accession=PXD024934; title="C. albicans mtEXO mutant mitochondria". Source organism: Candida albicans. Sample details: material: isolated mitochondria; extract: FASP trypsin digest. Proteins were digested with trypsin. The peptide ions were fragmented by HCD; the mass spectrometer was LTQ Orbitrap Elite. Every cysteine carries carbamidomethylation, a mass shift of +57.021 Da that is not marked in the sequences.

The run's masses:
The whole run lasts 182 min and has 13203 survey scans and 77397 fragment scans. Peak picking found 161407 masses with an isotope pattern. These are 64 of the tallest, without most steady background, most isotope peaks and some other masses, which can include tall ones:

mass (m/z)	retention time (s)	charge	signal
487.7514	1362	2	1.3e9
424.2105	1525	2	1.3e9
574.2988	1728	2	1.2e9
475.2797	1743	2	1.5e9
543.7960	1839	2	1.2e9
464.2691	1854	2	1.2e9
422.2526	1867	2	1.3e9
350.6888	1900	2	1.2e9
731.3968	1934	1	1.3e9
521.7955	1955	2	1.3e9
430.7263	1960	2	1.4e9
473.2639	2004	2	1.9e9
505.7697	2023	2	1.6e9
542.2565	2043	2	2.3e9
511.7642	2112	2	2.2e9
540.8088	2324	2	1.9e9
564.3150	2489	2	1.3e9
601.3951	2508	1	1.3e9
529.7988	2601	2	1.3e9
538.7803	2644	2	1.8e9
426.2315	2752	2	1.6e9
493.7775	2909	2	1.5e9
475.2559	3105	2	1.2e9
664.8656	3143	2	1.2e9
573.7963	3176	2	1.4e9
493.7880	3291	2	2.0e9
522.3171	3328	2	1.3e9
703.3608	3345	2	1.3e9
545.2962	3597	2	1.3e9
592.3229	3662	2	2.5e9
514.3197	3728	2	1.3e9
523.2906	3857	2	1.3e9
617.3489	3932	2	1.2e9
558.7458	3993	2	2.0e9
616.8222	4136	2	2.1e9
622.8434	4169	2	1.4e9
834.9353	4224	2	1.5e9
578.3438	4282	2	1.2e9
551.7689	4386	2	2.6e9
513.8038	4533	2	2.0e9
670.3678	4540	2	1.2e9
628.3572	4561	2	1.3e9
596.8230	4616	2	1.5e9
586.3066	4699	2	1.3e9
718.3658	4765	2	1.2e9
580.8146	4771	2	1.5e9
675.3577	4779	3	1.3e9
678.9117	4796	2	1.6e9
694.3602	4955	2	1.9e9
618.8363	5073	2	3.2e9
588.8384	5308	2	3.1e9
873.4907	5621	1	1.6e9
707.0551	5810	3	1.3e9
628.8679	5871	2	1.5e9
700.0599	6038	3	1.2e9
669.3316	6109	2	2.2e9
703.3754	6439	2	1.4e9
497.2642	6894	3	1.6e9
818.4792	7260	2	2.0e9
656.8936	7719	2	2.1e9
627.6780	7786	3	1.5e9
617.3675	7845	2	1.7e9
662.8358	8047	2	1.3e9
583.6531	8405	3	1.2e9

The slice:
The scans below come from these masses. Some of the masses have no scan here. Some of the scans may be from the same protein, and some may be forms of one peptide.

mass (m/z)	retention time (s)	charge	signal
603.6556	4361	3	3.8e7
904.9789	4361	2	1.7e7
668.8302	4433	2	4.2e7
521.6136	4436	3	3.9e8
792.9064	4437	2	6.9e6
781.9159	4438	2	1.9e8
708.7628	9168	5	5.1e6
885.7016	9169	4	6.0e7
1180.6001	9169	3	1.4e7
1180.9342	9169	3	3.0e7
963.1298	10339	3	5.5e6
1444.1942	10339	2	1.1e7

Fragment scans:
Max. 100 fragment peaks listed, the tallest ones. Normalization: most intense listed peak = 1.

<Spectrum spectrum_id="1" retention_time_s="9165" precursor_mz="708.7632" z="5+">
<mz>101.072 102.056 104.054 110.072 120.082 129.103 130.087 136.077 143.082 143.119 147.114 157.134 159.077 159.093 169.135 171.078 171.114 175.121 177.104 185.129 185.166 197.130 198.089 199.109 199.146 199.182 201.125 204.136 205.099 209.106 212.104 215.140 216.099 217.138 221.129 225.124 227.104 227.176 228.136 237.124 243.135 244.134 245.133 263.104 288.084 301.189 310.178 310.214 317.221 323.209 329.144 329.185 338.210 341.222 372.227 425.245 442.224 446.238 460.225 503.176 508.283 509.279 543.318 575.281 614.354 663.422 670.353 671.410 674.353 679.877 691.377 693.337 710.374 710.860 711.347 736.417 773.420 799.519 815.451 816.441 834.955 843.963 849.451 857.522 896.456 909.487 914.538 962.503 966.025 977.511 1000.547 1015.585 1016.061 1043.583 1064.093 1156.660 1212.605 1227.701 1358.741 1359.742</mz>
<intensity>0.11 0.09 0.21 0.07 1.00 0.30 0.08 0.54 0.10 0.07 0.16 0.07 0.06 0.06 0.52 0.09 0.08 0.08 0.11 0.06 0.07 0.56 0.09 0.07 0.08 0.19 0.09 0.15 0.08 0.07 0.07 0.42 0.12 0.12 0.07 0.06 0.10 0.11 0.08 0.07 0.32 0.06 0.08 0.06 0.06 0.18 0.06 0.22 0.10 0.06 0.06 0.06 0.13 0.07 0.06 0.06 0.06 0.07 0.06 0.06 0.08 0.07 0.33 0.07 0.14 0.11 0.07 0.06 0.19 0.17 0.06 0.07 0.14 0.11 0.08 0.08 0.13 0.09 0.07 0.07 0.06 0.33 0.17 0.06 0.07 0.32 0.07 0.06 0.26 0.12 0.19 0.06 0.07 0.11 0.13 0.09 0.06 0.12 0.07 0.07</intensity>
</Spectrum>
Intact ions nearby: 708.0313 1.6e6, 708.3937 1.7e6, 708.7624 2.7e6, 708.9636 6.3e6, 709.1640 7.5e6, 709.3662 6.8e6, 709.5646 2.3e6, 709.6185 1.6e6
Ions assigned: 147.114 is y1 +K, 204.136 is y2 +G, 317.221 is y3 +I, 543.318 is y5 +PE, 671.410 is y6 +K, 914.538 is y8 +DK, 1043.583 is y9 +E, 1156.660 is y10 +L, 1227.701 is y11 +A, 614.354 is y11²⁺, 1358.741 is y12 +M, 679.877 is y12²⁺, 736.417 is y13²⁺ +L, 815.451 is y15²⁺ +SA, 843.963 is y16²⁺ +G, 909.487 is y17²⁺ +M, 966.025 is y18²⁺ +I, 1064.093 is y20²⁺ +PV, 243.135 is b2 +EL, 129.103 is y1-H2O, 130.087 is y1-NH3, 834.955 is y16-H2O²⁺, 225.124 is b2-H2O, 338.210 is b3-H2O, 425.245 is b4-H2O, 102.056 is a1, 215.140 is a2, 143.119 is internal IG-CO, 157.134 is internal AL-CO, 159.077 is internal SA, 169.135 is internal PV-CO, 171.114 is internal IG, 177.104 is internal GF-CO, 185.129 is internal AL, 197.130 is internal PV, 198.089 is internal NT-H2O, 199.109 is internal TP, 199.182 is internal LL-CO, 201.125 is internal LS, 205.099 is internal GF, 216.099 is internal NT, 217.138 is internal IM-CO, 227.104 is internal PE, 227.176 is internal LL, 245.133 is internal IM, 263.104 is internal FD, 288.084 is internal DGD, 310.214 is internal PVI, 372.227 is internal DKK, 104.054 is Imm-M, 120.082 is Imm-F, 136.077 is Imm-Y, 1359.742 is y12 iso1
Candidate sequences: {"ELLSTYGFDGDNTPVIMGSALMALEDKKPEIGK": "confident, 99%"}
Likely interfering peptide: LTNQVNPEILGGLVVEVGDR (3+), giving 175.121 is y1, 329.185 is b3, 446.238 is y4, 575.281 is y5, 670.353 is b6, 674.353 is y6, 773.420 is y7, 896.456 is b8, 1000.547 is y10

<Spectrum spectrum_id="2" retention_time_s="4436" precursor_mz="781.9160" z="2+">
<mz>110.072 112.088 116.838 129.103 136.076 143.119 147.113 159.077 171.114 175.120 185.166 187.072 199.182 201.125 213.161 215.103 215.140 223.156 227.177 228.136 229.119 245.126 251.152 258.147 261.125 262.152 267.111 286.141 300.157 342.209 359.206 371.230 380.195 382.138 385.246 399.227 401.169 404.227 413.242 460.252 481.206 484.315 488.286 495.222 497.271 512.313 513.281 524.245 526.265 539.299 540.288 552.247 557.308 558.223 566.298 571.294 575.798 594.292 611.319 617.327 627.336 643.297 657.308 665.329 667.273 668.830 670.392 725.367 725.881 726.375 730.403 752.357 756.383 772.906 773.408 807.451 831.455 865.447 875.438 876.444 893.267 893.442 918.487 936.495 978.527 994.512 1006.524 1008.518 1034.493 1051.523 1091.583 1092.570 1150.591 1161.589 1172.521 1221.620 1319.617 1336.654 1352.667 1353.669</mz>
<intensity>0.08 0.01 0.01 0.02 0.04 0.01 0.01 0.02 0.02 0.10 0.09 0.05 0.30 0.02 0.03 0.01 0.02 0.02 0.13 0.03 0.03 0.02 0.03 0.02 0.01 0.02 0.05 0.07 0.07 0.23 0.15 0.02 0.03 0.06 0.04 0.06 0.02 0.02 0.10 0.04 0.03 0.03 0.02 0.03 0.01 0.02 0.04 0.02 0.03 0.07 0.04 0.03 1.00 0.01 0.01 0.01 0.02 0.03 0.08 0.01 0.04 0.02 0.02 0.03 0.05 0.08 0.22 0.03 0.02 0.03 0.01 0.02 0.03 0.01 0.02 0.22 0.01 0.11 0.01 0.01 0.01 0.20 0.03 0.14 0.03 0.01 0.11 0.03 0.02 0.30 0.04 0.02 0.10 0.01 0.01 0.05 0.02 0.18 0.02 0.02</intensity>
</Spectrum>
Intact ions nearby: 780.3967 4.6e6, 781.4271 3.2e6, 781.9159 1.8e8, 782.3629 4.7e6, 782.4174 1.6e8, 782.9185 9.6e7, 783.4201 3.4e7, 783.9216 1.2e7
Ions assigned: 175.120 is y1 +R, 262.152 is y2 +S, 359.206 is y3 +P, 460.252 is y4 +T, 557.308 is y5 +P, 670.392 is y6 +I, 807.451 is y7 +H, 404.227 is y7²⁺, 936.495 is y8 +E, 1051.523 is y9 +D, 526.265 is y9²⁺, 1150.591 is y10 +V, 575.798 is y10²⁺, 1221.620 is y11 +A, 611.319 is y11²⁺, 1336.654 is y12 +D, 668.830 is y12²⁺, 725.367 is y13²⁺ +L, 227.177 is b2 +LL, 342.209 is b3 +D, 413.242 is b4 +A, 512.313 is b5 +V, 627.336 is b6 +D, 756.383 is b7 +E, 893.442 is b8 +H, 1006.524 is b9 +I, 245.126 is y2-NH3, 539.299 is y5-H2O, 918.487 is y8-H2O, 1034.493 is y9-NH3, 875.438 is b8-H2O, 199.182 is a2, 385.246 is a4, 484.315 is a5, 865.447 is a8, 978.527 is a9, 772.906 is prec-H2O²⁺, 773.408 is prec-NH3²⁺, 143.119 is internal AV-CO, 159.077 is internal DA-CO, 171.114 is internal AV, 187.072 is internal DA, 201.125 is internal LD-CO, 215.103 is internal VD, 223.156 is internal HI-CO, 229.119 is internal LD, 251.152 is internal HI, 267.111 is internal EH, 286.141 is internal DAV, 300.157 is internal LDA, 380.195 is internal EHI, 382.138 is internal DEH, 399.227 is internal LDAV, 401.169 is internal DAVD, 481.206 is internal VDEH, 495.222 is internal DEHI, 110.072 is Imm-H, 112.088 is Imm-R-NH3, 876.444 is b8-H2O iso1
Candidate sequences: {"LLDAVDEHIPTPSR": "confident, 99%"}

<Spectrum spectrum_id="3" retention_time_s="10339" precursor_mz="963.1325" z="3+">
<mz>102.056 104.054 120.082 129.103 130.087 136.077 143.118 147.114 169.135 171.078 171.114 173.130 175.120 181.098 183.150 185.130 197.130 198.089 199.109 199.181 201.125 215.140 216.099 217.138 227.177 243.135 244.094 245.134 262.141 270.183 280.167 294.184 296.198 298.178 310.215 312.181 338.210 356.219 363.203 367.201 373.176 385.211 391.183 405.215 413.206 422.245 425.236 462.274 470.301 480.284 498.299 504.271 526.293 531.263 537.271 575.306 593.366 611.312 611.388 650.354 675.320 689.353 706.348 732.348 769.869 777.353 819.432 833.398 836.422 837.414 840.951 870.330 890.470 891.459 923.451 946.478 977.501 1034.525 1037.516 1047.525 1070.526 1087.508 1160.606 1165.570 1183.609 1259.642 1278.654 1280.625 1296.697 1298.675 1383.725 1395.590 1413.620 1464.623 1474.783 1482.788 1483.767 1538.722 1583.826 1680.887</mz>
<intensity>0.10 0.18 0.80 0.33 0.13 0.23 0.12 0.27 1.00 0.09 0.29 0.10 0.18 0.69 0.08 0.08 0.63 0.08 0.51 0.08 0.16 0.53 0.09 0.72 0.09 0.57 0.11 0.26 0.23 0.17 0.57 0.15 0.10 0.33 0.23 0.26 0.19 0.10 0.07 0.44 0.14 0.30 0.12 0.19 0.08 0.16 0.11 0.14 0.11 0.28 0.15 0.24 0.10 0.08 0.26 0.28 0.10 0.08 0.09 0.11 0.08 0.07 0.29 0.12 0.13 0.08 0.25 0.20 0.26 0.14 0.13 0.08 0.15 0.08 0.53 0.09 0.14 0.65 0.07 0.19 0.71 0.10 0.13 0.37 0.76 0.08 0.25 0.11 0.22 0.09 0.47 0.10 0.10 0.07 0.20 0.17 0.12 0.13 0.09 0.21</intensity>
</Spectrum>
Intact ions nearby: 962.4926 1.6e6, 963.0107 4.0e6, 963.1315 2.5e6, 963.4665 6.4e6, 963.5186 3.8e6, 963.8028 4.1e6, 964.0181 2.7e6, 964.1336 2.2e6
Relative to scan 1, the neutral mass is about 652.40 Da lighter. Recurring here: that scan's b2 and y1. Moved by the same mass: that scan's y8 to 262.141 (y2 here), y9 to 391.183 (y3 here), y11 to 575.306 (y5 here), y12 to 706.348 (y6 here).
Ions assigned: 147.114 is y1 +K, 262.141 is y2 +D, 391.183 is y3 +E, 504.271 is y4 +L, 575.306 is y5 +A, 706.348 is y6 +M, 819.432 is y7 +L, 890.470 is y8 +A, 977.501 is y9 +S, 1034.525 is y10 +G, 1165.570 is y11 +M, 1278.654 is y12 +I, 1474.783 is y14 +PV, 243.135 is b2 +EL, 356.219 is b3 +L, 1413.620 is b13, 129.103 is y1-H2O, 130.087 is y1-NH3, 373.176 is y3-H2O, 836.422 is y16-H2O²⁺, 338.210 is b3-H2O, 425.236 is b4-H2O, 526.293 is b5-H2O, 102.056 is a1, 215.140 is a2, 198.089 is internal GSA-H2O, 216.099 is internal GSA, 280.167 is internal TPV-H2O, 298.178 is internal TPV, 310.215 is internal PVI, 104.054 is Imm-M, 120.082 is Imm-F, 136.077 is Imm-Y
Candidate sequences: {"ELLSTYGFDGDNTPVIMGSALMALEDK": "confident, 99%"}

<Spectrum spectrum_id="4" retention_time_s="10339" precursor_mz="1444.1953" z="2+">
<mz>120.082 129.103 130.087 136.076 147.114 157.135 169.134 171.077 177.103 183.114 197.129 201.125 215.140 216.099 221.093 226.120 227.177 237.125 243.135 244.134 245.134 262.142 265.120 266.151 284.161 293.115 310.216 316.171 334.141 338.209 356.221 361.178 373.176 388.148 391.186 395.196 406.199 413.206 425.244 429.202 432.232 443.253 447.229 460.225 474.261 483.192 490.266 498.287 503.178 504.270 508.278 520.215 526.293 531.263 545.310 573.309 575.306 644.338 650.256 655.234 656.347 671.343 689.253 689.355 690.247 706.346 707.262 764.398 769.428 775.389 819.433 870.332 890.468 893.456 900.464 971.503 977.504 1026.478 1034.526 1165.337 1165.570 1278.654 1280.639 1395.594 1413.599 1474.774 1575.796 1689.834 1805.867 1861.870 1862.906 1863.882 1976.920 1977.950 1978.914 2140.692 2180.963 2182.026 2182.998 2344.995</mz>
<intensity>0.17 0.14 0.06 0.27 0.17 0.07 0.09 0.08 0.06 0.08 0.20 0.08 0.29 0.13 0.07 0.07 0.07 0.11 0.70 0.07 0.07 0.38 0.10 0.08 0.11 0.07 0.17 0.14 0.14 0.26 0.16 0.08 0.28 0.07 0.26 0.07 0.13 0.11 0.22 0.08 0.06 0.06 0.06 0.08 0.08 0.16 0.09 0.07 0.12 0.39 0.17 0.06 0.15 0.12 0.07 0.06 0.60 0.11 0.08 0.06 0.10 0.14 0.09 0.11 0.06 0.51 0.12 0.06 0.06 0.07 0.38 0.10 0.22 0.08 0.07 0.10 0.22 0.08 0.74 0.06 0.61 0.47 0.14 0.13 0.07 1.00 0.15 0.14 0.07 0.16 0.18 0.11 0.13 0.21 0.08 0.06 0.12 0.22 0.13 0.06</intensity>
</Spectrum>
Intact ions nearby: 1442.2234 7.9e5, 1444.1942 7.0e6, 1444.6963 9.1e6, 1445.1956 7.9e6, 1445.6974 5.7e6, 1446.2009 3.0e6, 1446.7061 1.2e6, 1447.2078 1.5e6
The same neutral mass as scan 3, in a different charge state and at about the same time. Shared peaks include that scan's y6, y7, y8, y9, y10, y11, y12 and y14.
Ions assigned: 147.114 is y1 +K, 262.142 is y2 +D, 391.186 is y3 +E, 504.270 is y4 +L, 575.306 is y5 +A, 706.346 is y6 +M, 819.433 is y7 +L, 890.468 is y8 +A, 977.504 is y9 +S, 1034.526 is y10 +G, 1165.570 is y11 +M, 1278.654 is y12 +I, 689.355 is y13²⁺ +V, 1474.774 is y14 +P, 1976.920 is y19, 243.135 is b2 +EL, 356.221 is b3 +L, 443.253 is b4 +S, 764.398 is b7 +TYG, 1026.478 is b9 +FD, 2182.026 is b21, 129.103 is y1-H2O, 130.087 is y1-NH3, 244.134 is y2-H2O, 373.176 is y3-H2O, 338.209 is b3-H2O, 425.244 is b4-H2O, 526.293 is b5-H2O, 893.456 is b8-H2O, 1395.594 is b13-H2O, 215.140 is a2, 169.134 is internal PV-CO, 183.114 is internal LS-H2O, 197.129 is internal PV, 201.125 is internal LS, 216.099 is internal NT, 221.093 is internal YG, 227.177 is internal LL, 237.125 is internal TY-CO, 245.134 is internal IM, 265.120 is internal TY, 310.216 is internal PVI, 316.171 is internal ALM, 388.148 is internal GDNT, 429.202 is internal ALED, 483.192 is internal YGFD, 120.082 is Imm-F, 136.076 is Imm-Y
Candidate sequences: {"ELLSTYGFDGDNTPVIMGSALMALEDK": "confident, 99%"}

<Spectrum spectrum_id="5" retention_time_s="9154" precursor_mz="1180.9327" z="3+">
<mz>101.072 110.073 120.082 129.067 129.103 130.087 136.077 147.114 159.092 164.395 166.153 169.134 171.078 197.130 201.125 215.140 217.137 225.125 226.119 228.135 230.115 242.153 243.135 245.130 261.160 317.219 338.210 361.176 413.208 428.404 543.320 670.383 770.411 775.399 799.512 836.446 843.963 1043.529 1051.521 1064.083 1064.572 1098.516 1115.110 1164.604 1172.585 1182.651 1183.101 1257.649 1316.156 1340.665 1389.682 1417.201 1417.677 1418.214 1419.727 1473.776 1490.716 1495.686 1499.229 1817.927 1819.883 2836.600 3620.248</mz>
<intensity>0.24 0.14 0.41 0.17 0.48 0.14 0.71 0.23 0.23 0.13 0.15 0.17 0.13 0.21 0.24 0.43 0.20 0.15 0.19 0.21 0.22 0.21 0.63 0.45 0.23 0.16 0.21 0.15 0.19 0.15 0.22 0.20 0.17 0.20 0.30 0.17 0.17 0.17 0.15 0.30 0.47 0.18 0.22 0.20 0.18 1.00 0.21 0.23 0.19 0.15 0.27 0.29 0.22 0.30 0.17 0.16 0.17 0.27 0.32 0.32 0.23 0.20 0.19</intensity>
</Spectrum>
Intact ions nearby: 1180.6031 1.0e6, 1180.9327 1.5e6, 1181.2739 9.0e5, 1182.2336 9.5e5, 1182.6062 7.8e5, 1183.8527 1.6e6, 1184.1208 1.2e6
Ions assigned: 147.114 is y1 +K, 317.219 is y3 +IG, 543.320 is y5 +PE, 799.512 is y7 +KK, 843.963 is y16²⁺, 1817.927 is y17 +M, 1064.083 is y20²⁺ +PVI, 1257.649 is y24²⁺, 1417.201 is y27²⁺ +GFD, 243.135 is b2 +EL, 1499.229 is b28²⁺, 129.103 is y1-H2O, 130.087 is y1-NH3, 225.125 is b2-H2O, 338.210 is b3-H2O, 1490.716 is b28-NH3²⁺, 215.140 is a2, 120.082 is Imm-F, 136.077 is Imm-Y
Candidate sequences: {"ELLSTYGFDGDNTPVIMGSALMALEDKKPEIGK at M+1": "probable, 90%"}

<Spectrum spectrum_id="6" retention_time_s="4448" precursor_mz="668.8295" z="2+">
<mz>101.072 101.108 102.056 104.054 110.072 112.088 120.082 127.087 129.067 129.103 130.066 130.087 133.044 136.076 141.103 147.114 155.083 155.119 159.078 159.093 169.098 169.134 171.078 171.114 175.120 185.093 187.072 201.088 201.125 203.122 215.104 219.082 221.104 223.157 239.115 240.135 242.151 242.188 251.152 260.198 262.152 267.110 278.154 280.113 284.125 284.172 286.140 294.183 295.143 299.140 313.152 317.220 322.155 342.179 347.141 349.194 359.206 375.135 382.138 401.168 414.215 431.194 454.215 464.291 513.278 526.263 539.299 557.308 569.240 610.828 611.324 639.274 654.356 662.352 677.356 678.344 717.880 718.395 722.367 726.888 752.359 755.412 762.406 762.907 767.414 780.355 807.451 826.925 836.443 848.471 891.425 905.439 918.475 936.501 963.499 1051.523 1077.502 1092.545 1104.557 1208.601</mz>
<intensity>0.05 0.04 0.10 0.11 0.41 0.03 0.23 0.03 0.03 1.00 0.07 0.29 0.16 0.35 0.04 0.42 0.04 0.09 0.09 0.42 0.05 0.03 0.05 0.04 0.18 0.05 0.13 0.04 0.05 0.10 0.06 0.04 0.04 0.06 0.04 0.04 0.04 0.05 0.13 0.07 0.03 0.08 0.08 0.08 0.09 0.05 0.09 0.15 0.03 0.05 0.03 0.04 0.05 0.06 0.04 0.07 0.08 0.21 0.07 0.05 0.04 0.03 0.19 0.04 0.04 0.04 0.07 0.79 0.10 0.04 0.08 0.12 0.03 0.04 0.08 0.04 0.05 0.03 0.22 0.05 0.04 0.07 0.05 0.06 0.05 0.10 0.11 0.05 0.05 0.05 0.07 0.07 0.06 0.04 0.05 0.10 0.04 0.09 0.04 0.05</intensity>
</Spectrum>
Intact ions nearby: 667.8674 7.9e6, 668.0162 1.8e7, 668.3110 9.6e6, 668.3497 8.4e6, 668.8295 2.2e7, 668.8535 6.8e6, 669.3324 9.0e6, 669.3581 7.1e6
Compared with scan 2, the neutral mass is about 226.17 Da lighter. Shared peaks include scan 2's y2, y3, y5, y7, y8, y9, y9²⁺ and y11²⁺. Shifted by that mass: that scan's b4 to 187.072 (b2 here), b5 to 286.140 (b3 here), b6 to 401.168 (b4 here), b9 to 780.355 (b7 here).
Ions assigned: 175.120 is y1 +R, 262.152 is y2 +S, 359.206 is y3 +P, 557.308 is y5 +PT, 807.451 is y7 +HI, 936.501 is y8 +E, 1051.523 is y9 +D, 526.263 is y9²⁺, 611.324 is y11²⁺ +AV, 187.072 is b2 +DA, 286.140 is b3 +V, 401.168 is b4 +D, 780.355 is b7 +EHI, 342.179 is y3-NH3, 539.299 is y5-H2O, 918.475 is y8-H2O, 159.078 is a2, 752.359 is a7, 382.138 is internal DEH, 102.056 is Imm-E, 110.072 is Imm-H, 112.088 is Imm-R-NH3
Candidate sequences: {"DAVDEHIPTPSR": "confident, 99%"}

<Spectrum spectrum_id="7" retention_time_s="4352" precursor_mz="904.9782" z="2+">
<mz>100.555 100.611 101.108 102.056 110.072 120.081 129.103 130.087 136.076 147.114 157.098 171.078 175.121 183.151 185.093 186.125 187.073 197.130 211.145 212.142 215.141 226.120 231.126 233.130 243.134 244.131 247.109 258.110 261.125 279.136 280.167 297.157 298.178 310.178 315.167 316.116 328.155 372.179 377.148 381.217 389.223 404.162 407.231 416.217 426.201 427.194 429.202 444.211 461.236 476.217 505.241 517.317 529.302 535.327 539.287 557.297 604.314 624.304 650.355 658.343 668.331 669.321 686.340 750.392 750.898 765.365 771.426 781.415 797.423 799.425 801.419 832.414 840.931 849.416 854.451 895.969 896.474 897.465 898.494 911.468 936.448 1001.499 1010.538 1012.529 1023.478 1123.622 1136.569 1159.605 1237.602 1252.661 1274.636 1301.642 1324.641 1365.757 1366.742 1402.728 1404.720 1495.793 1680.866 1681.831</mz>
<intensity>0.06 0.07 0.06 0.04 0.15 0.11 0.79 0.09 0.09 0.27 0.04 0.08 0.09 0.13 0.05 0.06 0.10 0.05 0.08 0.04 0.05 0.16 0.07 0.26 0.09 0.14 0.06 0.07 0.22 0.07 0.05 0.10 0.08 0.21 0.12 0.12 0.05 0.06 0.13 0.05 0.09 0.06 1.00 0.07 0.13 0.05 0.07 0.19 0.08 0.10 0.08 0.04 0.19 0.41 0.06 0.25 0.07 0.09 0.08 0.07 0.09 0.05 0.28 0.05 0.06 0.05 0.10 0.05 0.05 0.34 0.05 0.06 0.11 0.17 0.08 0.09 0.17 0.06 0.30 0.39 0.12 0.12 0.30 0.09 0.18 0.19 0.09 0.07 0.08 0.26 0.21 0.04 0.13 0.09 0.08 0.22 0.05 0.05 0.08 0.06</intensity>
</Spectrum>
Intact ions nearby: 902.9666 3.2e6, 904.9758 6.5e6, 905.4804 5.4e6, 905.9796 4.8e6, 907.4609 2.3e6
Ions assigned: 147.114 is y1 +K, 310.178 is y2 +Y, 407.231 is y3 +P, 535.327 is y4 +K, 650.355 is y5 +D, 797.423 is y6 +F, 854.451 is y7 +G, 911.468 is y8 +G, 1010.538 is y9 +V, 1123.622 is y10 +I, 1252.661 is y11 +E, 1365.757 is y12 +I, 1680.866 is y15 +GEE, 840.931 is y15²⁺, 186.125 is b2 +KG, 315.167 is b3 +E, 444.211 is b4 +E, 557.297 is b5 +I, 686.340 is b6 +E, 799.425 is b7 +I, 898.494 is b8 +V, 1012.529 is b10 +GG, 1159.605 is b11 +F, 1274.636 is b12 +D, 1402.728 is b13 +K, 750.392 is b14²⁺ +P, 129.103 is y1-H2O, 130.087 is y1-NH3, 389.223 is y3-H2O, 517.317 is y4-H2O, 832.414 is y15-NH3²⁺, 297.157 is b3-H2O, 426.201 is b4-H2O, 539.287 is b5-H2O, 668.331 is b6-H2O, 781.415 is b7-H2O, 101.108 is a1, 416.217 is a4, 529.302 is a5, 658.343 is a6, 771.426 is a7, 895.969 is prec-H2O²⁺, 896.474 is prec-NH3²⁺, 157.098 is internal VG, 187.073 is internal GE, 215.141 is internal EI-CO, 233.130 is internal PY-CO, 243.134 is internal EI, 244.131 is internal DK, 261.125 is internal PY, 316.116 is internal GEE, 372.179 is internal EEI, 377.148 is internal GGFD, 429.202 is internal GEEI, 102.056 is Imm-E, 120.081 is Imm-F, 136.076 is Imm-Y, 750.898 is b14²⁺ iso1
Candidate sequences: {"KGEEIEIVGGFDKPYK": "confident, 99%"}
Likely interfering peptide: STSPLSTLSSPQYANEK (2+), giving 461.236 is y4, 624.304 is y5, 849.416 is y7, 936.448 is y8, 1023.478 is y9, 1136.569 is y10, 1324.641 is y12

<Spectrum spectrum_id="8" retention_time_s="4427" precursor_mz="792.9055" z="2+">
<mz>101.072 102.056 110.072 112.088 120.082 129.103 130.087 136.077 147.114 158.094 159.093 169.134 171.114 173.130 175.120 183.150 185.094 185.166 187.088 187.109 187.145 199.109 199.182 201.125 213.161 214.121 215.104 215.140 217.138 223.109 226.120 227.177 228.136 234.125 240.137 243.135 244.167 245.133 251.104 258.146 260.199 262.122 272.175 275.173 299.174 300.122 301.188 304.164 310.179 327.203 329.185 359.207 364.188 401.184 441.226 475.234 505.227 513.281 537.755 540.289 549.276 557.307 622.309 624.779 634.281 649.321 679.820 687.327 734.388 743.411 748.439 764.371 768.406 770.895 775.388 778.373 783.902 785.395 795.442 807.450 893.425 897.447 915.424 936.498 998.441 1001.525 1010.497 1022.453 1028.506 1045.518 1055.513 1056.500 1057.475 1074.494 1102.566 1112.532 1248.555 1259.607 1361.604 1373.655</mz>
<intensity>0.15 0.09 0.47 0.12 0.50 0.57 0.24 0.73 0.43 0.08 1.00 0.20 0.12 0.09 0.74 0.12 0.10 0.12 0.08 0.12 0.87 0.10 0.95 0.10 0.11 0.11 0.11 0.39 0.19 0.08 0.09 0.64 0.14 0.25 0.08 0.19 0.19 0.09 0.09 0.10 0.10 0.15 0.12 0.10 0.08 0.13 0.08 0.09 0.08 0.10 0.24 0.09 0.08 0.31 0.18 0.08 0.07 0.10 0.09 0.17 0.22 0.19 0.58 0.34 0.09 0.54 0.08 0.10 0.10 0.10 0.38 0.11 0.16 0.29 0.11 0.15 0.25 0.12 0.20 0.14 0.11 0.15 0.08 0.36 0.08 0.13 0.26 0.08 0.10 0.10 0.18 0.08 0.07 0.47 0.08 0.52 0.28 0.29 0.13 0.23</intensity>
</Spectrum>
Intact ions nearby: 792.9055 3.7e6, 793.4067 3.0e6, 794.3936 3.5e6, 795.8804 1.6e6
Compared with scan 2, this peptide measures about 21.98 Da heavier. Shared peaks include that scan's b2, y1, y3, y5, y7 and y8. Shifted by that mass: scan 2's b3 to 364.188, b6 to 649.321, b7 to 778.373, b8 to 915.424, b9 to 1028.506.
Ions assigned: 175.120 is y1 +R, 359.207 is y3 +PS, 557.307 is y5 +PT, 807.450 is y7 +HI, 936.498 is y8 +E, 679.820 is y12²⁺, 227.177 is b2 +LL, 364.188 is b3 +D[Cation:Na], 649.321 is b6 +AVD, 778.373 is b7 +E, 915.424 is b8 +H, 1028.506 is b9 +I, 158.094 is y1-NH3, 540.289 is y5-NH3, 1010.497 is b9-H2O, 199.182 is a2, 783.902 is prec-H2O²⁺, 102.056 is Imm-E, 110.072 is Imm-H, 112.088 is Imm-R-NH3
Candidate sequences: {"LLDAVDEHIPTPSR and a sodium ion in place of a proton (+21.982 Da), position not fixed by the fragments": "probable, 90%"}

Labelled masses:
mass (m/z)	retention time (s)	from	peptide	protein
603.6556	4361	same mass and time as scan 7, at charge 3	KGEEIEIVGGFDKPYK	TUF1
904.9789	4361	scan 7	KGEEIEIVGGFDKPYK	TUF1
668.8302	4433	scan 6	DAVDEHIPTPSR	TUF1
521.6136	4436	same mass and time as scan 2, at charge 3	LLDAVDEHIPTPSR	TUF1
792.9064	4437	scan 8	LLDAVDEHIPTPSR + a sodium ion in place of a proton (+21.982 Da) (site open)	TUF1
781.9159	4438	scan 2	LLDAVDEHIPTPSR	TUF1
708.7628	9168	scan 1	ELLSTYGFDGDNTPVIMGSALMALEDKKPEIGK	TUF1
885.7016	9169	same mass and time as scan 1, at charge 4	ELLSTYGFDGDNTPVIMGSALMALEDKKPEIGK	TUF1
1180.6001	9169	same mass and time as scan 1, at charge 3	ELLSTYGFDGDNTPVIMGSALMALEDKKPEIGK	TUF1
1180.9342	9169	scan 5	ELLSTYGFDGDNTPVIMGSALMALEDKKPEIGK at M+1	TUF1
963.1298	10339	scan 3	ELLSTYGFDGDNTPVIMGSALMALEDK	TUF1
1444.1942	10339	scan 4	ELLSTYGFDGDNTPVIMGSALMALEDK	TUF1

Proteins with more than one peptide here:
- Scans 1, 2, 3, 4, 5, 6, 7 and 8: 5 peptides of Elongation factor Tu (TUF1, Q5ABC3). These scans cover residues 180-212, 218-231 and 265-280 of its 426 residues.